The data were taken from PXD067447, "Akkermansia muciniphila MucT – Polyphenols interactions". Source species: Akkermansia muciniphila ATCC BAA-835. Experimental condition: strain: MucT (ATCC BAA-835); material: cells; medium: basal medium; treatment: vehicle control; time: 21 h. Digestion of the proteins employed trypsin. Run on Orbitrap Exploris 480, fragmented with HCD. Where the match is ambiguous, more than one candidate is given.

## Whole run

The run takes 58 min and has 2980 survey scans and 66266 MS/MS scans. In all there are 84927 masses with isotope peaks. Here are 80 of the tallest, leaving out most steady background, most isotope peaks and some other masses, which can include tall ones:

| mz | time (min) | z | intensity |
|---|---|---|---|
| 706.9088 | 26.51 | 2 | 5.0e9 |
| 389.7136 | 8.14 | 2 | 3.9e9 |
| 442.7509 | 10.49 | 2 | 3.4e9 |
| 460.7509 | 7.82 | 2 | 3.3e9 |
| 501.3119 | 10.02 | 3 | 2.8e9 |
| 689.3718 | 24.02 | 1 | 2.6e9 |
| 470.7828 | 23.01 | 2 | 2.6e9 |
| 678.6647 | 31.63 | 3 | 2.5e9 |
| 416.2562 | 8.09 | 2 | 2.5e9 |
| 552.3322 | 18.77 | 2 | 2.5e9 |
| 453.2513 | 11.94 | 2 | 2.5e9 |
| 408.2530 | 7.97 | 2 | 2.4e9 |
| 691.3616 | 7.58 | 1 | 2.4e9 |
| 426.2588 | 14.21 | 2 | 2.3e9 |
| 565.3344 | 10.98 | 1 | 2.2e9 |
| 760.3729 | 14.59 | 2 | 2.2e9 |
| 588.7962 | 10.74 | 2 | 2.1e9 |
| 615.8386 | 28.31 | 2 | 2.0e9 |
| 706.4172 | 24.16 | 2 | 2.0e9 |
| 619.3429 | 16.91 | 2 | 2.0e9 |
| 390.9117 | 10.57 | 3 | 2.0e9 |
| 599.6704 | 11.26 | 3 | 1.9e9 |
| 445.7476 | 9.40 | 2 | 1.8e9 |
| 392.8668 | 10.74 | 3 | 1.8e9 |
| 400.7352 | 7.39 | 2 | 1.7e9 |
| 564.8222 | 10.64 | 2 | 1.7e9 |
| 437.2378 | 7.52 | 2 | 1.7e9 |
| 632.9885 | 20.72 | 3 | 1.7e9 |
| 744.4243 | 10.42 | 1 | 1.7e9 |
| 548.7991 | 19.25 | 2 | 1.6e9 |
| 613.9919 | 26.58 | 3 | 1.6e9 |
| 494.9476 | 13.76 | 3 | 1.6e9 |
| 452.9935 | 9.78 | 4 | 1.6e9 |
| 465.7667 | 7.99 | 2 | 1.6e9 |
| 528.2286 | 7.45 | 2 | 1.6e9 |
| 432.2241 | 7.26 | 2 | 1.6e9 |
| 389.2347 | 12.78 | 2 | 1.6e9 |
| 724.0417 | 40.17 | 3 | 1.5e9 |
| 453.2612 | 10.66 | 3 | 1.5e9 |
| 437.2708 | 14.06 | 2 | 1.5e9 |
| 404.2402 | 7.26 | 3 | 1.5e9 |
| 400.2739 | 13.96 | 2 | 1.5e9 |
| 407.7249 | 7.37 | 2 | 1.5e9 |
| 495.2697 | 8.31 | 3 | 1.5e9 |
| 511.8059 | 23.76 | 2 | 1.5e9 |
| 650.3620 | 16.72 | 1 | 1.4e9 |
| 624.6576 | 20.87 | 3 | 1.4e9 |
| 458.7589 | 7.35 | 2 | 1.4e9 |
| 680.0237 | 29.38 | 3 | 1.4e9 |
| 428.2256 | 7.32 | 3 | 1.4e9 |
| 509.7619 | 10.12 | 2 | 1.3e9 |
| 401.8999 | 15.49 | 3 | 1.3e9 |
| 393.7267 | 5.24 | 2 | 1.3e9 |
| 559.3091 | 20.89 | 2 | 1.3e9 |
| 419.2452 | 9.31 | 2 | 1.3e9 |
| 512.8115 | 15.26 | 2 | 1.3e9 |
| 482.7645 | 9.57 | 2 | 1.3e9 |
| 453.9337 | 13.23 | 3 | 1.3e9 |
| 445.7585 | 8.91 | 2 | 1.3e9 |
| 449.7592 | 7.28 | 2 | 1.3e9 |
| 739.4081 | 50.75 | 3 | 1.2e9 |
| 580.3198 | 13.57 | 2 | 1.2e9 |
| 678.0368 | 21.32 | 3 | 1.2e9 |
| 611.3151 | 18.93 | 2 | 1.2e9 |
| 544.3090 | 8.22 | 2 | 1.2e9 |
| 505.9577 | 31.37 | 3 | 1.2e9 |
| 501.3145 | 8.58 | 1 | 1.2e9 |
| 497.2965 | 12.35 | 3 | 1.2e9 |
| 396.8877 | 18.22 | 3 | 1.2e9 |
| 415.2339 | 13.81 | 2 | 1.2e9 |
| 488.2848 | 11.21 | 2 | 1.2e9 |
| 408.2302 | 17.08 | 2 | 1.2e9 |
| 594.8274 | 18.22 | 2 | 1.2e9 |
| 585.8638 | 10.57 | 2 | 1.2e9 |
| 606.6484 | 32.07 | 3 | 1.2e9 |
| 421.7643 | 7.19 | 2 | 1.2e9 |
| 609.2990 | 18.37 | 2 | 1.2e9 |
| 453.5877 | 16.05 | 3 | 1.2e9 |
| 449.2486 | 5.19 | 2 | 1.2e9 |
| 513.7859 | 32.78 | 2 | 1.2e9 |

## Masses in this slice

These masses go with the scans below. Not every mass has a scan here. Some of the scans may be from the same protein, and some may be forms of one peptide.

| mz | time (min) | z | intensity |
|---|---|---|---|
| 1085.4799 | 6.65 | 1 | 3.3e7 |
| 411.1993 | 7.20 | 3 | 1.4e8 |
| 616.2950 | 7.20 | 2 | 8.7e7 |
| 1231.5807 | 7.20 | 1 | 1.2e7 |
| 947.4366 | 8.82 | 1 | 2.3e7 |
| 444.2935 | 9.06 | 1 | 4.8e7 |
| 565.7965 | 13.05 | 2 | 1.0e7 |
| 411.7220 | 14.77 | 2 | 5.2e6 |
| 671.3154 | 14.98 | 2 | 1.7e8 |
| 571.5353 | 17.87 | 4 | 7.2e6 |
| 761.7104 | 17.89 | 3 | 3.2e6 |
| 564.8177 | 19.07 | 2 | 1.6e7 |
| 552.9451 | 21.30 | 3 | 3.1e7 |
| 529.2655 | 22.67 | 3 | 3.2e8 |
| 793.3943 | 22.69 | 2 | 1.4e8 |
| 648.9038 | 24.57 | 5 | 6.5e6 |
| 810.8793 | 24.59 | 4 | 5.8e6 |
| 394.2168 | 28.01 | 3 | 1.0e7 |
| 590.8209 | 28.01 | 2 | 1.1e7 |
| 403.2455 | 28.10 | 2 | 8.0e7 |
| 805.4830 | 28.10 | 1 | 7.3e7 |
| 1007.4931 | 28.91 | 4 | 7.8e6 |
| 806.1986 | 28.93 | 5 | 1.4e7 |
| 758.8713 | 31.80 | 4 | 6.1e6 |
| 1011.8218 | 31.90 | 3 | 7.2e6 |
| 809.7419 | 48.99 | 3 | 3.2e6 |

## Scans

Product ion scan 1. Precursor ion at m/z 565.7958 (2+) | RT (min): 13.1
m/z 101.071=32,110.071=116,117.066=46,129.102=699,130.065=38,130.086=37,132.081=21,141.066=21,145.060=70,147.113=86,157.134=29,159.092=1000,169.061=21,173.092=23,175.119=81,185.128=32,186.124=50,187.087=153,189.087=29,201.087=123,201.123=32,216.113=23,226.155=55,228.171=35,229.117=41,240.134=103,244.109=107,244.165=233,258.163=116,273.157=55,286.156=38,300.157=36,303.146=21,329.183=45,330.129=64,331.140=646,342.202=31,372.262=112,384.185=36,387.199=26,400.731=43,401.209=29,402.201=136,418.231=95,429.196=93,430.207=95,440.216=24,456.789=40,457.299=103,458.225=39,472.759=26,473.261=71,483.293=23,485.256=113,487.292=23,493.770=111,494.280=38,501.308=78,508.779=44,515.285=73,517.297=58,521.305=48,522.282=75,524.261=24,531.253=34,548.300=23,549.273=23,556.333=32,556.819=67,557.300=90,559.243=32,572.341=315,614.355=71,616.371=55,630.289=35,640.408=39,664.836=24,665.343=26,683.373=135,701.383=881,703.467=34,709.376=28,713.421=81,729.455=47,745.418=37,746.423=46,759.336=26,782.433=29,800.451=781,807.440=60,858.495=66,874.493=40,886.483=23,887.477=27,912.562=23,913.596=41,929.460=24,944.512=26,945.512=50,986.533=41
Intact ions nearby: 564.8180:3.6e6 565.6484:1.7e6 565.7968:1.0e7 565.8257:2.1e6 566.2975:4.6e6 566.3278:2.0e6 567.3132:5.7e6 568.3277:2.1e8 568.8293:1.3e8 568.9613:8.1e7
Marked peaks: W immonium (159.092); y6 (701.383); y7 (800.451); y1-H2O (129.102); b3 (331.140); y5 (572.341); y2 (244.165); y6-H2O (683.373); internal EA (201.087); y8-NH3++ (485.256); y3 (372.262); y8++ (493.770); internal GW (244.109); b4 (430.207); internal VEAE (429.196); y1 (147.113); y4 (501.308); y9++ (522.282); b2 (145.060); internal EAE (330.129); y2-H2O (226.155); a2 (117.066); internal AEK (329.183); y7++ (400.731); internal VE (229.117); y8 (986.533); internal EAEK (458.225); internal WV (286.156); y1-NH3 (130.086); internal VEA (300.157); b6 (630.289); internal VE-CO (201.123); y7-H2O (782.433); b7 (759.336); internal EA-CO (173.092); internal GW-CO (216.113); y4-H2O (483.293); a3 (303.146)
Interpretation: SGWVEAEKPK
Estimated confidence: 99%
Source protein: Uncharacterized protein (Amuc_0976, B2UQS3)
Probably mixed in: SGKEIVVKAEA [z=2] - b3 (273.157); b4 (402.201); y4 (418.231); b5 (515.285); y5 (517.297); b6 (614.355); y6 (616.371); b7 (713.421); y7 (729.455); y8 (858.495)

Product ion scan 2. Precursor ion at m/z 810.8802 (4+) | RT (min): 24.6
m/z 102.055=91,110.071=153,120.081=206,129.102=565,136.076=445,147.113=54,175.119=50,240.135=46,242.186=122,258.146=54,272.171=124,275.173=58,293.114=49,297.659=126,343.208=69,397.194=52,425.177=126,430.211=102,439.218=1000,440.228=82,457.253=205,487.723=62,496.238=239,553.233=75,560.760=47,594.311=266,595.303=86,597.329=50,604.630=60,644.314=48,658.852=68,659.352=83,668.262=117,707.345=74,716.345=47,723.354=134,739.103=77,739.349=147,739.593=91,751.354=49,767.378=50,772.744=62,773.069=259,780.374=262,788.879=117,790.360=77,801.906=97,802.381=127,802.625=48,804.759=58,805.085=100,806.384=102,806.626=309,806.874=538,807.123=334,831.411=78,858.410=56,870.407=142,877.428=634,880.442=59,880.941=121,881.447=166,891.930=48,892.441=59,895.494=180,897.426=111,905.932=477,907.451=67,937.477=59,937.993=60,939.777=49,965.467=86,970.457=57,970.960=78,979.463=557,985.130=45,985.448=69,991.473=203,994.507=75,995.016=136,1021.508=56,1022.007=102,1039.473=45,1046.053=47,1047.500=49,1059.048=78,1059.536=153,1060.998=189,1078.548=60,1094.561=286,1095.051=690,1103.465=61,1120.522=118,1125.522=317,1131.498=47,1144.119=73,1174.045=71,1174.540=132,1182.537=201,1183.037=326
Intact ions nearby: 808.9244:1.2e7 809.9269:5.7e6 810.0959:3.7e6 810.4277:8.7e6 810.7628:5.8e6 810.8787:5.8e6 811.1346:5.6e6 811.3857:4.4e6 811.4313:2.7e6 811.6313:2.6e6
Marked peaks: y8++ (439.218); y8 (877.428); b16++ (979.463); parent-NH3++++ isotope (806.874); b15++ (905.932); Y immonium (136.076); parent-NH3++++ 2nd isotope (807.123); b19++ isotope (1183.037); b18++ (1125.522); parent-NH3++++ (806.626); y5 (594.311); y7 (780.374); y9++ (496.238); F immonium (120.081); y4 (457.253); y9 (991.473); b19++ (1182.537); b17++ (1060.998); H immonium (110.071); y24++++ isotope (739.349); b14++ (870.407); y6 (723.354); b4 (425.177); y5++ (297.659); y2 (272.171); y10 (1120.522); b6 (668.262); b13++ (788.879); b15-NH3++ (897.426); parent-H2O++++ (806.384); y8-H2O++ (430.211); E immonium (102.055); y24++++ 2nd isotope (739.593); y4-NH3 (440.228); y16++ (970.960); y24++++ (739.103); b5 (553.233); b12++ (707.345); y3 (343.208); y9-NH3++ (487.723); b16-H2O++ (970.457); y21+++ (858.410); y1 (175.119); internal YE (293.114); y13++ (751.354); y10++ (560.760); y24+++ (985.130)
Interpretation: TGEHQDFKNRSLYYAFYENPGEHNAPR
Estimated confidence: 99%
Source protein: Sulfatase (Amuc_1033, B2UQX4)

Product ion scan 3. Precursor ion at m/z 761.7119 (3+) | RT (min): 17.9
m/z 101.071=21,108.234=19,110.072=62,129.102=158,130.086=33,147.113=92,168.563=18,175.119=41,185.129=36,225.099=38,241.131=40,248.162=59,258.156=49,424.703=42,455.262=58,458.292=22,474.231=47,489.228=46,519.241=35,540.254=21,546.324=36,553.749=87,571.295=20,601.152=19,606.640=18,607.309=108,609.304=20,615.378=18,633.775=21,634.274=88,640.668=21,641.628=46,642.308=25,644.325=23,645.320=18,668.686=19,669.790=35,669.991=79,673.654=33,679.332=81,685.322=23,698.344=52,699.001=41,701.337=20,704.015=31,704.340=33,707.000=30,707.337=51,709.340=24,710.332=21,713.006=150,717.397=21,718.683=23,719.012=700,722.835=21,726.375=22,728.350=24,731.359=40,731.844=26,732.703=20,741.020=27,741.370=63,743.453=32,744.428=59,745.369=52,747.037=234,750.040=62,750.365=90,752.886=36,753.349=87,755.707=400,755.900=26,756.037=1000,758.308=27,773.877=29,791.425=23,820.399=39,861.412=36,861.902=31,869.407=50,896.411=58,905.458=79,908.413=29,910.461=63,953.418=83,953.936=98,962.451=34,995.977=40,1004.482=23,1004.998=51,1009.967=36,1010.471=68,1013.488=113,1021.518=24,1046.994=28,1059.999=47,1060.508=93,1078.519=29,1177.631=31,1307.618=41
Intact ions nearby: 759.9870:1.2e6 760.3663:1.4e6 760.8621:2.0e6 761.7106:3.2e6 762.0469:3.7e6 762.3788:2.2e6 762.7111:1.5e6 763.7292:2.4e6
Marked peaks: parent-NH3+++ (756.037); parent-H2O+++ (755.707); y1-H2O (129.102); y17++ (1013.488); b18-NH3++ (1060.508); y1 (147.113); b9++ (553.749); b16-NH3++ (953.418); y15++ (905.458); b17-NH3++ isotope (1010.471); y2 (248.162); b15-NH3++ (896.411); b14++ (869.407); b2 (258.156); b18-H2O++ (1059.999); b4 (474.231); b8++ (489.228); b7++ (424.703); b12++ (731.359); b2-NH3 (241.131); y5 (546.324); b17-NH3++ (1009.967); y1-NH3 (130.086); y10 (1177.631); y17-H2O++ (1004.482); b12-NH3++ (722.835); Q immonium (101.071); y11-NH3++ (645.320)
Interpretation: TRSEMSREEQARFEANLTK
Estimated confidence: 99%
Source protein: ATP synthase epsilon chain (atpC, B2UNX3)

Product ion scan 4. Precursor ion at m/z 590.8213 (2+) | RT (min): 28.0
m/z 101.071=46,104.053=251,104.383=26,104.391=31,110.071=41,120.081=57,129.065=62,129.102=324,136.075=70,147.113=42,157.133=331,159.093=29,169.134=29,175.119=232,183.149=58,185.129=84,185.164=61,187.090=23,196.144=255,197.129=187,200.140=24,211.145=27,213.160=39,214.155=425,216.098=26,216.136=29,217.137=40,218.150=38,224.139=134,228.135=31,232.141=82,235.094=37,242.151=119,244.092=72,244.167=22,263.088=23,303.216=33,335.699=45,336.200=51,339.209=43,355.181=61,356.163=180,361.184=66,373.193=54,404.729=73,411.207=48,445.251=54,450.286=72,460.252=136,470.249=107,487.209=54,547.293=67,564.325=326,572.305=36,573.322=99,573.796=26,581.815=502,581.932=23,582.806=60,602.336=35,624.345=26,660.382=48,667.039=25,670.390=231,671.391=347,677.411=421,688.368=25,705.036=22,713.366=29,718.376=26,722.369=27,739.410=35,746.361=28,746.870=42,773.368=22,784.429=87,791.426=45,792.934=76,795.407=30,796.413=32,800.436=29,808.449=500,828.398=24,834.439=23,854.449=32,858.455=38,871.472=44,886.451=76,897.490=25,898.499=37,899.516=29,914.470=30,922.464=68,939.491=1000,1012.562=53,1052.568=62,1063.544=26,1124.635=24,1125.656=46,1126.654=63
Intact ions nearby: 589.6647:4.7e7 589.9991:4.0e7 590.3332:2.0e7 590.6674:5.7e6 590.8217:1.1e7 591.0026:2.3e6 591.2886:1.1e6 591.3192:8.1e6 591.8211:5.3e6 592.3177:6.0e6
Marked peaks: y7 (939.491); parent-H2O++ (581.815); y6 (808.449); a2 (214.155); y5 (677.411); y4 (564.325); M immonium (104.053); y1 (175.119); b3-NH3 (356.163); b2-H2O (224.139); b2 (242.151); y7++ (470.249); y6++ (404.729); y3 (450.286); y7-NH3 (922.464); y4-NH3 (547.293); y8 (1052.568); b3-H2O (355.181); F immonium (120.081); b3 (373.193); b4-NH3 (487.209); y5-NH3 (660.382); a1 (101.071); y6-NH3 (791.426); y5++ (339.209); internal MM-CO (235.094); y2 (303.216); internal LN (228.135); internal LN-CO (200.140); internal MM (263.088)
Interpretation: QIMMLNFKR
Estimated confidence: 99%
Source protein: ATP synthase epsilon chain (atpC, B2UNX3)
Probably mixed in: AINESKLNLNPLVEGR [z=3] - b2 (185.129); y2 (232.141); y3 (361.184); y4 (460.252); y6 (670.390); y7 (784.429); y10 (1124.635)

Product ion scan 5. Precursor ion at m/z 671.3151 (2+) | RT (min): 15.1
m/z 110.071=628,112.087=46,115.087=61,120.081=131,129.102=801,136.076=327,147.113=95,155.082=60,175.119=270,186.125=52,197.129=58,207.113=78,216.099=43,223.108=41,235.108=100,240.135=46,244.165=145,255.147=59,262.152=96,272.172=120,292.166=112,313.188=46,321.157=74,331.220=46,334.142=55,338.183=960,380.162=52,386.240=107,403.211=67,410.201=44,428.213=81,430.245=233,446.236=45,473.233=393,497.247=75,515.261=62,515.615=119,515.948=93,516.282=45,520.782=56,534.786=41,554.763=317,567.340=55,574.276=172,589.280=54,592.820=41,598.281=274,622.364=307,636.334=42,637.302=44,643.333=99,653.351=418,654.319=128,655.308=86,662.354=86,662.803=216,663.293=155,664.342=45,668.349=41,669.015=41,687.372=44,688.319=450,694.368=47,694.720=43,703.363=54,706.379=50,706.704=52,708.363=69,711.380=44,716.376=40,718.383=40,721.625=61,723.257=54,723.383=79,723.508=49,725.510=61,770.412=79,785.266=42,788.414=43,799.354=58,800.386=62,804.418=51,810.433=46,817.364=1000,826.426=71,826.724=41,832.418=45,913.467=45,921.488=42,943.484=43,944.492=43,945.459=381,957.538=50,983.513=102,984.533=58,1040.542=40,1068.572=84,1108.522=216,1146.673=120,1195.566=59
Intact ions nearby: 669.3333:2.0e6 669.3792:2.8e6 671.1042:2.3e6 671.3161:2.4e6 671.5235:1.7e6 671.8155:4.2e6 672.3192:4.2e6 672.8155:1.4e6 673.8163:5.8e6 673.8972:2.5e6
Marked peaks: no ion series assigned
Interpretation: unidentified

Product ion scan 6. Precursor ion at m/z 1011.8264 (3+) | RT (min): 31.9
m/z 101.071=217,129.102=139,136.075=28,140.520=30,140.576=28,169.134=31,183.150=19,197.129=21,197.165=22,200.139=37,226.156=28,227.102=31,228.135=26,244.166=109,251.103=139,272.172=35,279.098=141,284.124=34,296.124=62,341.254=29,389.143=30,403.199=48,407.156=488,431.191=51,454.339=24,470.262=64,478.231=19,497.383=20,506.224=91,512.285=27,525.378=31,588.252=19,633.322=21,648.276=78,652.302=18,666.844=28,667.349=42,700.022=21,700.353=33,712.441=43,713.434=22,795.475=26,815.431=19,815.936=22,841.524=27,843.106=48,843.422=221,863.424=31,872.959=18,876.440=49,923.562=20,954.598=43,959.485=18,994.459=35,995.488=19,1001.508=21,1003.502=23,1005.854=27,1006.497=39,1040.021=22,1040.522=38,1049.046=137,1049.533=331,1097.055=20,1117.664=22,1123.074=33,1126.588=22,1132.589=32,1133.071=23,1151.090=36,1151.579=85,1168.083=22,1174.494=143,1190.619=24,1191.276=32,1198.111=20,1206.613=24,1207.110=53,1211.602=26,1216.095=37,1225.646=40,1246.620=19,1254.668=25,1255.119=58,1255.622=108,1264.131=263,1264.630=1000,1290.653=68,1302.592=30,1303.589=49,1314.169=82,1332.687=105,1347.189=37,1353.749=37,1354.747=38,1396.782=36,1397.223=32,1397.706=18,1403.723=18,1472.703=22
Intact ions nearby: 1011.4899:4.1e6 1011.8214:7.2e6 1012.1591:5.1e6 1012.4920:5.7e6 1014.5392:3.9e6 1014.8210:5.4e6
Marked peaks: y24++ isotope (1264.630); b3 (407.156); y24++ (1264.131); Q immonium (101.071); y10 (1174.494); b2 (279.098); a2 (251.103); y20++ (1049.046); y24-NH3++ (1255.622); b4 (506.224); y6 (648.276); y24-H2O++ (1255.119); y23-H2O++ isotope (1207.110); internal PEGF (431.191); y11 isotope (1303.589); y20-NH3++ (1040.522); y22++ (1151.090); internal PEG (284.124); b3-H2O (389.143); y11 (1302.592); Y immonium (136.075); internal PGATGK (512.285); y23-H2O++ (1206.613); y20-H2O++ (1040.021); b21-H2O++ (1126.588); y13 (1472.703); a4 (478.231)
Interpretation: DYQVPEGFPGATGKLAVKPQWDCAPSRD as its M+1 isotope
Estimated confidence: 90%
Source protein: Sulfatase (Amuc_1033, B2UQX4)

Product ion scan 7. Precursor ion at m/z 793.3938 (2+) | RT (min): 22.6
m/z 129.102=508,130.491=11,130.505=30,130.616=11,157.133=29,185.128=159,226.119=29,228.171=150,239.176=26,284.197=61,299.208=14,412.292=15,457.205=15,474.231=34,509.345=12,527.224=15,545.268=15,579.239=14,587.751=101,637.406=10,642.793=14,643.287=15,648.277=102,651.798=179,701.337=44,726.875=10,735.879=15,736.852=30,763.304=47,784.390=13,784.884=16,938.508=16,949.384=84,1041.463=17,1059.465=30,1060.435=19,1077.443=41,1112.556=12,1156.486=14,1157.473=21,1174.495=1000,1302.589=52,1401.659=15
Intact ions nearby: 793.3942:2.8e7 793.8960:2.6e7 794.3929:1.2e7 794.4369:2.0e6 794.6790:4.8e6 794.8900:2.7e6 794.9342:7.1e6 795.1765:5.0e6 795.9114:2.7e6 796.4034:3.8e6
Marked peaks: y10 (1174.495); y11++ (651.798); b2 (185.128); internal VK (228.171); y6 (648.277); y10++ (587.751); y8 (949.384); b3 (284.197); y11 (1302.589); y7 (763.304); y12++ (701.337); y9 (1077.443); y4 (474.231); y13++ (736.852); internal PQ (226.119); a2 (157.133); y10-NH3 (1157.473); parent-NH3++ (784.884); b8 (938.508); b4 (412.292); y12 (1401.659); y5 (545.268); y11-NH3++ (643.287); y4-NH3 (457.205); internal PQWD (527.224); y11-H2O++ (642.793); y10-H2O (1156.486); y10-NH3++ (579.239); internal AVK (299.208); parent-H2O++ (784.390); b5 (509.345); b10 (1112.556); b6 (637.406); b13++ (726.875)
Interpretation: LAVKPQWDCAPSRD
Estimated confidence: 99%
Source protein: Sulfatase (Amuc_1033, B2UQX4)

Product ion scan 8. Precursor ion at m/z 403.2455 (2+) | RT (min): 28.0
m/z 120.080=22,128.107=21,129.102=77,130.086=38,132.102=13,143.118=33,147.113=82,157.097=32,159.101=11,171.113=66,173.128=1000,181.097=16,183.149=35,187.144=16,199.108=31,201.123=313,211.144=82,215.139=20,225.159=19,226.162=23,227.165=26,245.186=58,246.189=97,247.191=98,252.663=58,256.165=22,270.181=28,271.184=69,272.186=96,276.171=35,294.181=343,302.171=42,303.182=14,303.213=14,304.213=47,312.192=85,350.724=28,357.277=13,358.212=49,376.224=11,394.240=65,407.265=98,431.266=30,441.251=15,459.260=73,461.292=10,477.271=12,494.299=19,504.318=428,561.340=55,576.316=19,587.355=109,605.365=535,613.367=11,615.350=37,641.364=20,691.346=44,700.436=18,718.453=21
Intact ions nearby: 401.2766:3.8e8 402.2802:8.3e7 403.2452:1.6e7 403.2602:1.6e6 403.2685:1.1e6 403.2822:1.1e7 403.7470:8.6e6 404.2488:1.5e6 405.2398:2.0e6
Marked peaks: a2 (173.128); y5 (605.365); y4 (504.318); y2 (294.181); b2 (201.123); y5-H2O (587.355); y3 (407.265); internal LTP (312.192); internal PL (211.144); y1 (147.113); y1-H2O (129.102); internal TPLF (459.260); internal TP-CO (171.113); parent-H2O++ (394.240); y4++ (252.663); internal PLF (358.212); b3 (302.171); y1-NH3 (130.086); internal PL-CO (183.149); y2-H2O (276.171); internal TP (199.108); y6-H2O++ (350.724); F immonium (120.080); y6 (718.453); internal LT (215.139); b6-H2O (641.364); b5-H2O (494.299); y6-H2O (700.436); internal TP-H2O (181.097); internal LT-CO (187.144)
Interpretation: SLTPLFK
Estimated confidence: 99%
Source protein: Sulfatase (Amuc_1033, B2UQX4)

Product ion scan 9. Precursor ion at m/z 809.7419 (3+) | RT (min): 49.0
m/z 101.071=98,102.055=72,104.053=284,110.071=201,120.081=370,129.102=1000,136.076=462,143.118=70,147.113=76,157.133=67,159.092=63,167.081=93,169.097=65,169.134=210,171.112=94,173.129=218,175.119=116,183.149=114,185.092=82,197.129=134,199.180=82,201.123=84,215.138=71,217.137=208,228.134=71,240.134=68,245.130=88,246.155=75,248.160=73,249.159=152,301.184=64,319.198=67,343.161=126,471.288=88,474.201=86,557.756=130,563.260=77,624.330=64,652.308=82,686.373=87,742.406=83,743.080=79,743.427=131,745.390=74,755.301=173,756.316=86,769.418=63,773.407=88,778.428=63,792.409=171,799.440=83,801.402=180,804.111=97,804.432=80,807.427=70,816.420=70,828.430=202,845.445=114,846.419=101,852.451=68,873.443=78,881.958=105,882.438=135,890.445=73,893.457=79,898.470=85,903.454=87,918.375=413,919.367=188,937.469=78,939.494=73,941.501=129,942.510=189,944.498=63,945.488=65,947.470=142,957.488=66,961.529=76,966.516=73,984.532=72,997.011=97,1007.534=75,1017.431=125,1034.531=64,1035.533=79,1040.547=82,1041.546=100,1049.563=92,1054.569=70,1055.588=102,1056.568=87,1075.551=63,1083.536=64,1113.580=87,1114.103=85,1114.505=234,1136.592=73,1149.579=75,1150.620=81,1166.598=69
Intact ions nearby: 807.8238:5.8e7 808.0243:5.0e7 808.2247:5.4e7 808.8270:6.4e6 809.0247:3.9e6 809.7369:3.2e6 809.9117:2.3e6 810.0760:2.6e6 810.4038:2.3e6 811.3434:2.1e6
Marked peaks: no ion series assigned
Interpretation: no reliable match

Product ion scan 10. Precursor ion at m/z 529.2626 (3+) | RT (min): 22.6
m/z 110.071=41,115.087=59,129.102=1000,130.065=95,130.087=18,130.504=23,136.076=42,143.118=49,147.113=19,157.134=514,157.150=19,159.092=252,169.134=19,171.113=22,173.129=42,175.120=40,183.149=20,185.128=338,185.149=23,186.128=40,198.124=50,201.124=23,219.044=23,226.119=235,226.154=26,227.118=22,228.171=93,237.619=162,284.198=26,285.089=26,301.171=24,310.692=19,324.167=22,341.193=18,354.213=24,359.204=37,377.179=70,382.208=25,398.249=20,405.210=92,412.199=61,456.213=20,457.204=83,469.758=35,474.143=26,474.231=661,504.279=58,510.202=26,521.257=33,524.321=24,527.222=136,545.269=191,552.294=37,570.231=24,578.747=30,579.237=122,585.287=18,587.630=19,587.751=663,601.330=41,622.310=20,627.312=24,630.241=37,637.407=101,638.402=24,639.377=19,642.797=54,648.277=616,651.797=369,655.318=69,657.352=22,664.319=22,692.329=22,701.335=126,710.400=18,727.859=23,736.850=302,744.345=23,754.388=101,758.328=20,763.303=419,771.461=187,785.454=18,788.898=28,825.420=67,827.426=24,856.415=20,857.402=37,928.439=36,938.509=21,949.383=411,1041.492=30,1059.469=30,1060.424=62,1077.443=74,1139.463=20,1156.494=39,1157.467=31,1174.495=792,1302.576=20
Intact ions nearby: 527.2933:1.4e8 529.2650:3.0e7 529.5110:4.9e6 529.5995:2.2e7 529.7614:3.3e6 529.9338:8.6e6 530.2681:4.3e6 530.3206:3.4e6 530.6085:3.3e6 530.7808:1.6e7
Same neutral mass as scan 7, in a different charge state and at about the same time. The peaks in common include that scan's y7, y8, y9, y10, y10++, y11++, y12++ and y13++.
Marked peaks: y10 (1174.495); y10++ (587.751); y4 (474.231); y6 (648.277); a2 (157.134); y7 (763.303); y8 (949.383); y11++ (651.797); b2 (185.128); y13++ (736.850); W immonium (159.092); internal PQ (226.119); y5 (545.269); y4++ (237.619); internal PQWD (527.222); y12++ (701.335); y10-NH3++ (579.237); b6 (637.407); internal VK (228.171); y4-NH3 (457.204); y9 (1077.443); y3 (377.179); y9-NH3 (1060.424); internal PQW (412.199); y11-H2O++ (642.797); internal PQ-CO (198.124); internal AV-CO (143.118); y10-H2O (1156.494); b8++ (469.758); y10-NH3 (1157.467); y10-H2O++ (578.747); internal KP (226.154); b3 (284.198); internal KPQ (354.213); internal DC (219.044); internal AV (171.113); y12-H2O++ (692.329); b8 (938.509); b6-NH3++ (310.692); internal PSR (341.193)
Interpretation: LAVKPQWDCAPSRD
Estimated confidence: 90%
Source protein: Sulfatase (Amuc_1033, B2UQX4)

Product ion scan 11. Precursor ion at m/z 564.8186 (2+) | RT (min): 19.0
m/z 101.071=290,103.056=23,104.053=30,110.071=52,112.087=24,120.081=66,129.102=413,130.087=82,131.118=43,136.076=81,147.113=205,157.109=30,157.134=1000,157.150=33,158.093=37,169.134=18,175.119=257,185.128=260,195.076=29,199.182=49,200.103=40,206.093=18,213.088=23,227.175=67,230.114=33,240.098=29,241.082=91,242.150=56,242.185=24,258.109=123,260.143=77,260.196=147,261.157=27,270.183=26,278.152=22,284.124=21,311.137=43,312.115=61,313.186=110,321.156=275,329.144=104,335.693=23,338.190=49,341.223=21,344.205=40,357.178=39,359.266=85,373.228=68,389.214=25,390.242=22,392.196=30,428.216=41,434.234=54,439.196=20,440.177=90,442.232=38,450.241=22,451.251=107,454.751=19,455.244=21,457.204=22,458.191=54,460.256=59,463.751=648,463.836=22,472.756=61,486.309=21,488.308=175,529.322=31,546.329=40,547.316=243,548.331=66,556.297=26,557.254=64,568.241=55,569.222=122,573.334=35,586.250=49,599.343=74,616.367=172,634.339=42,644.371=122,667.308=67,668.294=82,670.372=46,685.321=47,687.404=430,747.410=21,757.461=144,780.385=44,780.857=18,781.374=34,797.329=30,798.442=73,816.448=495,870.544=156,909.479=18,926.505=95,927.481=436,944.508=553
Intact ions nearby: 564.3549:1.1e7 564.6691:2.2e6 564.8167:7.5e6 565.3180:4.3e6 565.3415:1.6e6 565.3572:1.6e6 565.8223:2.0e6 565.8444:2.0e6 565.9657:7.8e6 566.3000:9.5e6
Marked peaks: a2 (157.134); y8-H2O++ (463.751); y8 (944.508); y7 (816.448); y8-NH3 (927.481); y6 (687.404); y1-H2O (129.102); Q immonium (101.071); b2 (185.128); y1 (147.113); y4 (488.308); y5 (616.367); y2 (260.196); internal QE (258.109); b3 (313.186); internal QEA (329.144); y3 (359.266); y1-NH3 (130.087); y5-NH3 (599.343); y7-H2O (798.442); y8++ (472.756); internal IQ (242.150); internal EAQE (458.191); y6-NH3 (670.372); internal QEA-H2O (311.137); internal AQEV (428.216); y6++ (344.205); internal AQ (200.103); internal QEV (357.178); b4 (442.232); internal QE-CO (230.114); internal QE-H2O (240.098); y2-H2O (242.185); y6-NH3++ (335.693); internal QEAQ (457.204)
Interpretation: AIQEAQEVLK
Estimated confidence: 99%
Source protein: ATP synthase epsilon chain (atpC, B2UNX3)
Probably mixed in: MKIIAIANQK [z=2] - b2 (260.143); b3 (373.228); y3 (389.214); b4 (486.309); y5 (573.334); y6 (644.371); y7 (757.461); y8 (870.544)

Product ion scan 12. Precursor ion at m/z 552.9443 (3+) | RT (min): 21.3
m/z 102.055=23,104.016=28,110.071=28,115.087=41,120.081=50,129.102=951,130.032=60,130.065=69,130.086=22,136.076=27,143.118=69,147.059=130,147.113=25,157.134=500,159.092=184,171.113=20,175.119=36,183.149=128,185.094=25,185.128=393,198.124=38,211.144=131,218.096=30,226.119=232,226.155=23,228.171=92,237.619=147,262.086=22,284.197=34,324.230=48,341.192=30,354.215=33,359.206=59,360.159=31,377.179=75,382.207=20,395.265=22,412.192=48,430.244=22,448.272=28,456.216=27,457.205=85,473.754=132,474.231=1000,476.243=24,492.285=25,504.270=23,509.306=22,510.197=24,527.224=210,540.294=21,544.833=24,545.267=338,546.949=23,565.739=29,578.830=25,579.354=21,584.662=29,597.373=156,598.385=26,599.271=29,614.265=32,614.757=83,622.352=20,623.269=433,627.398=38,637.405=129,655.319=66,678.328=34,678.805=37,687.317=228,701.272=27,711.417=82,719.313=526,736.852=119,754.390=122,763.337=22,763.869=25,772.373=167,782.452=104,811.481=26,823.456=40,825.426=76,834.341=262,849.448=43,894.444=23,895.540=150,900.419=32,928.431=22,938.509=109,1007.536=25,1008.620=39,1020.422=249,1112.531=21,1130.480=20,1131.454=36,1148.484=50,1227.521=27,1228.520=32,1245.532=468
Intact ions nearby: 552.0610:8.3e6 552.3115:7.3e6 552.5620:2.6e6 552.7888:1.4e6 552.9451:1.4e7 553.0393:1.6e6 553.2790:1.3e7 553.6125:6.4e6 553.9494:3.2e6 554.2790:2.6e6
Against scan 7, the neutral mass is about 71.04 Da heavier. Shared peaks include that scan's b2, b3, b6, b8, y4 and y5. Shifted by that mass: that scan's y6 to 719.313, y7 to 834.341, y8 to 1020.422, y9 to 1148.484, y10 to 1245.532.
Marked peaks: y4 (474.231); y6 (719.313); a2 (157.134); y10 (1245.532); y10++ (623.269); b2 (185.128); y5 (545.267); y7 (834.341); y8 (1020.422); internal PQ (226.119); y11++ (687.317); internal PQWD (527.224); W immonium (159.092); y13++ (772.373); y4++ (237.619); b6 (637.405); y12++ (736.852); b8 (938.509); internal VK (228.171); y4-NH3 (457.205); y10-NH3++ (614.757); y3 (377.179); internal AV-CO (143.118); y9 (1148.484); internal PQ-CO (198.124); y11-NH3++ (678.805); y9-NH3 (1131.454); b3 (284.197); internal KPQ (354.215); y10-H2O isotope (1228.520); y10-H2O++ (614.265); y6++ (360.159); internal PSR (341.192); y9-H2O++ (565.739); y10-H2O (1227.521); internal PQWDC(+71.04) (701.272); y4-H2O (456.216); internal PS (185.094); internal KP (226.155); b4-NH3 (395.265); internal KPQW (540.294); internal AV (171.113)
Interpretation: LAVKPQWDC(+71.04)APSRD
Estimated confidence: 90%
Source protein: Sulfatase (Amuc_1033, B2UQX4)

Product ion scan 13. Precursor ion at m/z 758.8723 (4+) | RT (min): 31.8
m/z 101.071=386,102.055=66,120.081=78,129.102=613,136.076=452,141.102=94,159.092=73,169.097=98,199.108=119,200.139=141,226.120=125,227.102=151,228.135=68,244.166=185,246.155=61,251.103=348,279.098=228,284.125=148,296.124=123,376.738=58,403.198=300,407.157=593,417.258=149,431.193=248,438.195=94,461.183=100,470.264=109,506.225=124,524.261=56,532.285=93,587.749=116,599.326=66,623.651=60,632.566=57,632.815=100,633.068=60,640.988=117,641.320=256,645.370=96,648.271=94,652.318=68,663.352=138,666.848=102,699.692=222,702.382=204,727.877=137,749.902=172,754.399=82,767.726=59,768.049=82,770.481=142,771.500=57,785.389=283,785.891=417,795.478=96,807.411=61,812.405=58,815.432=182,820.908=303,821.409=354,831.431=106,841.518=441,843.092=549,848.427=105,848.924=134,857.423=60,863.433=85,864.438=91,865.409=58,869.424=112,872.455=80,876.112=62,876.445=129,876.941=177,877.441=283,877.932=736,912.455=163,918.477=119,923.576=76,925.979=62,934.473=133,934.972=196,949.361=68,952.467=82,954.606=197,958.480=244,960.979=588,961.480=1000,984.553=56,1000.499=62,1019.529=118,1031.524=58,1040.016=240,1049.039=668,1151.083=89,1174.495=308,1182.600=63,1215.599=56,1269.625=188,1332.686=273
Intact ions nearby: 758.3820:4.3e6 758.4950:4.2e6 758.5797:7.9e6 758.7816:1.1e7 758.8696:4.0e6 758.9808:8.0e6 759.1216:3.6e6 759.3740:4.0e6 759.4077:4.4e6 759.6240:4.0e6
Against scan 7, the neutral mass is about 1446.69 Da heavier. Shared peaks include that scan's y6, y10 and y10++.
Marked peaks: y20++ (1049.039); b3 (407.157); y24+++ (843.092); Y immonium (136.076); Q immonium (101.071); a2 (251.103); y10 (1174.495); y16-NH3++ (877.441); internal PEGF (431.193); y20-H2O++ (1040.016); b2 (279.098); y20+++ (699.692); y16-H2O++ (876.941); internal PEG (284.125); y15-NH3++ (848.924); y25+++ isotope (876.445); internal PGA (226.120); b4 (506.225); y10++ (587.749); y15-H2O++ (848.427); y6 (648.271); y22++ (1151.083); F immonium (120.081); W immonium (159.092); E immonium (102.055); y25+++ (876.112); y19++ (1000.499); b16-H2O++ (807.411); b17-NH3++ (857.423); y22+++ (767.726); y23++ (1215.599)
Interpretation: DYQVPEGFPGATGKLAVKPQWDCAPSRD
Estimated confidence: 90%
Source protein: Sulfatase (Amuc_1033, B2UQX4)
Probably mixed in: CKNDKRPEILGAEDANLPAGPDTISYTSWLDNRK [z=5] - y3 (417.258); b4 (461.183); y4 (532.285); y5 (645.370); y7 (918.477); y8 (1019.529); y10 (1269.625)

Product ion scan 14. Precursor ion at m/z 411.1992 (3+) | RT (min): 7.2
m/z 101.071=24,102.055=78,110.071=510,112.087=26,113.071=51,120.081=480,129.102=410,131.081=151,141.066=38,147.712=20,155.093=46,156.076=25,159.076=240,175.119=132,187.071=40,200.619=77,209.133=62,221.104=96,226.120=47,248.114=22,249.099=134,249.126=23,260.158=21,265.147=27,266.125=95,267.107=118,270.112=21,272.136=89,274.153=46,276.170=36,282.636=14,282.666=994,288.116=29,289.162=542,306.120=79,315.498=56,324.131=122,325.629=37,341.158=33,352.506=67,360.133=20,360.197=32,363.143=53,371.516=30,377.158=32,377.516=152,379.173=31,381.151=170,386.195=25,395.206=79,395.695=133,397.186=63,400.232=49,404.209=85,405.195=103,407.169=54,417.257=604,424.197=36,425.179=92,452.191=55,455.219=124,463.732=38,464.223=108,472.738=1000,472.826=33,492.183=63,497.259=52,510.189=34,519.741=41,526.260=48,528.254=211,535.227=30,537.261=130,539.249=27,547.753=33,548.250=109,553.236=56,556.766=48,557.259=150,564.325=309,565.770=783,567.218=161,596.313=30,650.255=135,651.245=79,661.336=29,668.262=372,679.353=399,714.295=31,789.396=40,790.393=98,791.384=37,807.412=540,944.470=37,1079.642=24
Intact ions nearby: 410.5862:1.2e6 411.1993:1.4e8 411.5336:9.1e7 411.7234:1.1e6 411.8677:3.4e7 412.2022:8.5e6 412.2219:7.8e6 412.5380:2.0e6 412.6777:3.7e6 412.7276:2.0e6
Compared with scan 2, the neutral mass is about 2008.92 Da lighter. The peaks in common include scan 2's b4, b5, b6 and y1. Moved by the same mass, divided by the ion's charge: scan 2's y24+++ to 315.498 (y7+++ here).
Marked peaks: y7++ (472.738); y4++ (282.666); y9++ (565.770); y3 (417.257); y2 (289.162); y6 (807.412); H immonium (110.071); F immonium (120.081); y5 (679.353); b6 (668.262); y4 (564.325); b2 (159.076); y8-H2O++ (528.254); internal HQD (381.151); y9+++ (377.516); a2 (131.081); y9-NH3++ (557.259); b6-H2O (650.255); internal EH-H2O (249.099); y6-NH3++ (395.695); y1 (175.119); y8++ (537.261); internal GEH (324.131); internal EH (267.107); y7-NH3++ (464.223); parent-H2O+++ (405.195); internal HQ (266.125); b4 (425.179); y2-NH3 (272.136); y6++ (404.209); internal GEH-H2O (306.120); y6-H2O++ (395.206); E immonium (102.055); y3-NH3++ (200.619); y3++ (209.133); b5 (553.236); y7+++ (315.498); internal GEHQ (452.191); b4-H2O (407.169); y3-NH3 (400.232); y9-H2O++ (556.766); y4-NH3++ (274.153); y6-H2O (789.396); internal GE (187.071); y7-H2O++ (463.732); b2-H2O (141.066); y7 (944.470); b6-H2O++ (325.629); internal FK (276.170); b5-H2O (535.227); y5-H2O (661.336); b3 (288.116); R-NH3 immonium (112.087); Q immonium (101.071); b3-H2O (270.112)
Interpretation: TGEHQDFKNR
Estimated confidence: 99%
Source protein: Sulfatase (Amuc_1033, B2UQX4)

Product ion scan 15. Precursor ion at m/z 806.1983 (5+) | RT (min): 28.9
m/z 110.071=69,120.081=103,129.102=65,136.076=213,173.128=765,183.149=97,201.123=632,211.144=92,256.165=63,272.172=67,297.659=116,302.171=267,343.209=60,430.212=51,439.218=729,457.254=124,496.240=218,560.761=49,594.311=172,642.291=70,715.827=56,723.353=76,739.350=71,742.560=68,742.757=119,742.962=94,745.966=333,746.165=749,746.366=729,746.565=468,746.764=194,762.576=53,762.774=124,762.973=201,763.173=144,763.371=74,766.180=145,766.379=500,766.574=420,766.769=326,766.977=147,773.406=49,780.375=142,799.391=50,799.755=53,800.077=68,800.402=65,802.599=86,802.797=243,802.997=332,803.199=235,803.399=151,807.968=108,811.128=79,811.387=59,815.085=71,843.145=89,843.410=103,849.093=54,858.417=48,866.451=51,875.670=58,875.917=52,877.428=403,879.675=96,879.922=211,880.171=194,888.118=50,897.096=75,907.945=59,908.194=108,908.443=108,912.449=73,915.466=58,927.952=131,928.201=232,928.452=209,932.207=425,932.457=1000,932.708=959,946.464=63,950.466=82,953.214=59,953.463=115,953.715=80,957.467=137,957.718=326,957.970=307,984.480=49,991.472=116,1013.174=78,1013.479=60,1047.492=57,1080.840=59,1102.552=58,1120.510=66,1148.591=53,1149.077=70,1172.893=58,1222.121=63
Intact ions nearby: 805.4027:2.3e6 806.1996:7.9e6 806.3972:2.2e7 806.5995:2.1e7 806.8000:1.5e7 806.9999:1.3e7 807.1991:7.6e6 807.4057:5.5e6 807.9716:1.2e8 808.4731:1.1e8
Against scan 2, this peptide measures about 786.46 Da heavier. Shared peaks include scan 2's y7, y8, y8++, y9, y9++, y10, y10++ and y21+++.
Marked peaks: a2 (173.128); y31^5 isotope (746.165); y8++ (439.218); y31^5 2nd isotope (746.366); b2 (201.123); y31^5 3rd isotope (746.565); y8 (877.428); y31^5 (745.966); parent-NH3^5 isotope (802.997); b3 (302.171); parent-NH3^5 (802.797); parent-NH3^5 2nd isotope (803.199); y9++ (496.240); Y immonium (136.076); y5 (594.311); parent-NH3^5 3rd isotope (803.399); y7 (780.375); y4 (457.254); y5++ (297.659); y9 (991.472); F immonium (120.081); parent-H2O^5 (802.599); y6 (723.353); y11++ (642.291); H immonium (110.071); y2 (272.172); y10 (1120.510); y3 (343.209); y27+++ (1080.840); b23+++ (915.466); y12++ (715.827); b22+++ (866.451); y8-H2O++ (430.212); y10++ (560.761); y21+++ (858.417)
Interpretation: SLTPLFKTGEHQDFKNRSLYYAFYENPGEHNAPR
Estimated confidence: 90%
Source protein: Sulfatase (Amuc_1033, B2UQX4)

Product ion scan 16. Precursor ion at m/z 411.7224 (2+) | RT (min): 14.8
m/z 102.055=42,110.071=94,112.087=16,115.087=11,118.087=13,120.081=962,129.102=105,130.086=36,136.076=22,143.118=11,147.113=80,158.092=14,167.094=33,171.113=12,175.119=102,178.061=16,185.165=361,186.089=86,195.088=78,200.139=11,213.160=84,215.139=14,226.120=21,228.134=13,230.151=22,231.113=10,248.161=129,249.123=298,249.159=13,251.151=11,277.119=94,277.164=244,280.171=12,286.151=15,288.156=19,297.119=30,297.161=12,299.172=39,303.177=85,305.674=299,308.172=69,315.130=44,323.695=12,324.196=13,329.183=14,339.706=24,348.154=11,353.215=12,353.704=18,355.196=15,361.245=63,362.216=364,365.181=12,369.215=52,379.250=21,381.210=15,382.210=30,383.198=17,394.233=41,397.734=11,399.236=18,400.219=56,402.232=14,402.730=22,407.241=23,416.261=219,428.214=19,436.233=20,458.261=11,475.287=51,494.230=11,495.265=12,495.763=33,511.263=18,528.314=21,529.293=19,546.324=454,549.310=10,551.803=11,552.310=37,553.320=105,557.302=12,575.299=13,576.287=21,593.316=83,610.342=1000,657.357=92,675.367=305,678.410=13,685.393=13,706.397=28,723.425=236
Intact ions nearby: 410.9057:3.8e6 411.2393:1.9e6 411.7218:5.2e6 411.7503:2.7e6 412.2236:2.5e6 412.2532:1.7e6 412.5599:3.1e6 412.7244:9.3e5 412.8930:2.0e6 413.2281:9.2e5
Against scan 3, this peptide measures about 1460.68 Da lighter. The peaks in common include that scan's y1, y2 and y5.
Marked peaks: F immonium (120.081); y5 (546.324); y6 (675.367); a2 (249.123); y2 (248.161); y1-H2O (129.102); b2 (277.119); y6-H2O (657.357); y1 (147.113); y3 (361.245); internal ANLT (400.219); y4 (475.287); internal EAN (315.130); E immonium (102.055); internal ANL (299.172); y1-NH3 (130.086); internal EAN-H2O (297.119); y2-H2O (230.151); y5-H2O (528.314); y5-NH3 (529.293); internal EANL (428.214); y6-H2O++ (329.183); y4-NH3 (458.261); b3 (348.154)
Interpretation: FEANLTK
Estimated confidence: 99%
Source protein: ATP synthase epsilon chain (atpC, B2UNX3)

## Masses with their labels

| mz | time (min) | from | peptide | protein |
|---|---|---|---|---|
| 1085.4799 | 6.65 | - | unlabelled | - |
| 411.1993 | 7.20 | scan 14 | TGEHQDFKNR | Sulfatase (B2UQX4) |
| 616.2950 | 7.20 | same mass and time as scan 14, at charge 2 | TGEHQDFKNR | Sulfatase (B2UQX4) |
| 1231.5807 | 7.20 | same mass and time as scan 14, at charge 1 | TGEHQDFKNR | Sulfatase (B2UQX4) |
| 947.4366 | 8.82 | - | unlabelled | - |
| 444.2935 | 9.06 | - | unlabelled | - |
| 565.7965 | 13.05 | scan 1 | SGWVEAEKPK | Uncharacterized protein (B2UQS3) |
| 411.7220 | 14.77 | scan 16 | FEANLTK | atpC |
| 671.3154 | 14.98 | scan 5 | unlabelled | - |
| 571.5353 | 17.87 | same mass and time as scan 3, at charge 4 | TRSEMSREEQARFEANLTK | atpC |
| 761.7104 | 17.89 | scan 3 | TRSEMSREEQARFEANLTK | atpC |
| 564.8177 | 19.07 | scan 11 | AIQEAQEVLK | atpC |
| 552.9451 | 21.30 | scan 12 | LAVKPQWDC(+71.04)APSRD | Sulfatase (B2UQX4) |
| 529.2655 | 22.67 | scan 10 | LAVKPQWDCAPSRD | Sulfatase (B2UQX4) |
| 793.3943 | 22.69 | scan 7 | LAVKPQWDCAPSRD | Sulfatase (B2UQX4) |
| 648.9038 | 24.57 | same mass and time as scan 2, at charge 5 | TGEHQDFKNRSLYYAFYENPGEHNAPR | Sulfatase (B2UQX4) |
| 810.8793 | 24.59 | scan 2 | TGEHQDFKNRSLYYAFYENPGEHNAPR | Sulfatase (B2UQX4) |
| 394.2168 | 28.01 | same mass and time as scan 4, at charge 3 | QIMMLNFKR | atpC |
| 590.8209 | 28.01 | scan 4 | QIMMLNFKR | atpC |
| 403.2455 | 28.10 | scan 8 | SLTPLFK | Sulfatase (B2UQX4) |
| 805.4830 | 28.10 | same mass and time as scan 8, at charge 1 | SLTPLFK | Sulfatase (B2UQX4) |
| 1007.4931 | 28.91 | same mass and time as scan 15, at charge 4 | SLTPLFKTGEHQDFKNRSLYYAFYENPGEHNAPR | Sulfatase (B2UQX4) |
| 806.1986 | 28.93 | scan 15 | SLTPLFKTGEHQDFKNRSLYYAFYENPGEHNAPR | Sulfatase (B2UQX4) |
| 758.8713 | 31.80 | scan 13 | DYQVPEGFPGATGKLAVKPQWDCAPSRD | Sulfatase (B2UQX4) |
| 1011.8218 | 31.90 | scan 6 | DYQVPEGFPGATGKLAVKPQWDCAPSRD as its M+1 isotope | Sulfatase (B2UQX4) |
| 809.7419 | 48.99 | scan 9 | unlabelled | - |

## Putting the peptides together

- Scans 2, 6, 7, 8, 10, 12, 13, 14 and 15: 6 peptides of Sulfatase (Amuc_1033, B2UQX4). These scans cover residues 463-496 and 554-581 of its 581 residues.
- Scans 3, 4, 11 and 16: 4 peptides of ATP synthase epsilon chain (atpC, B2UNX3). These scans cover residues 96-133 of its 140 residues.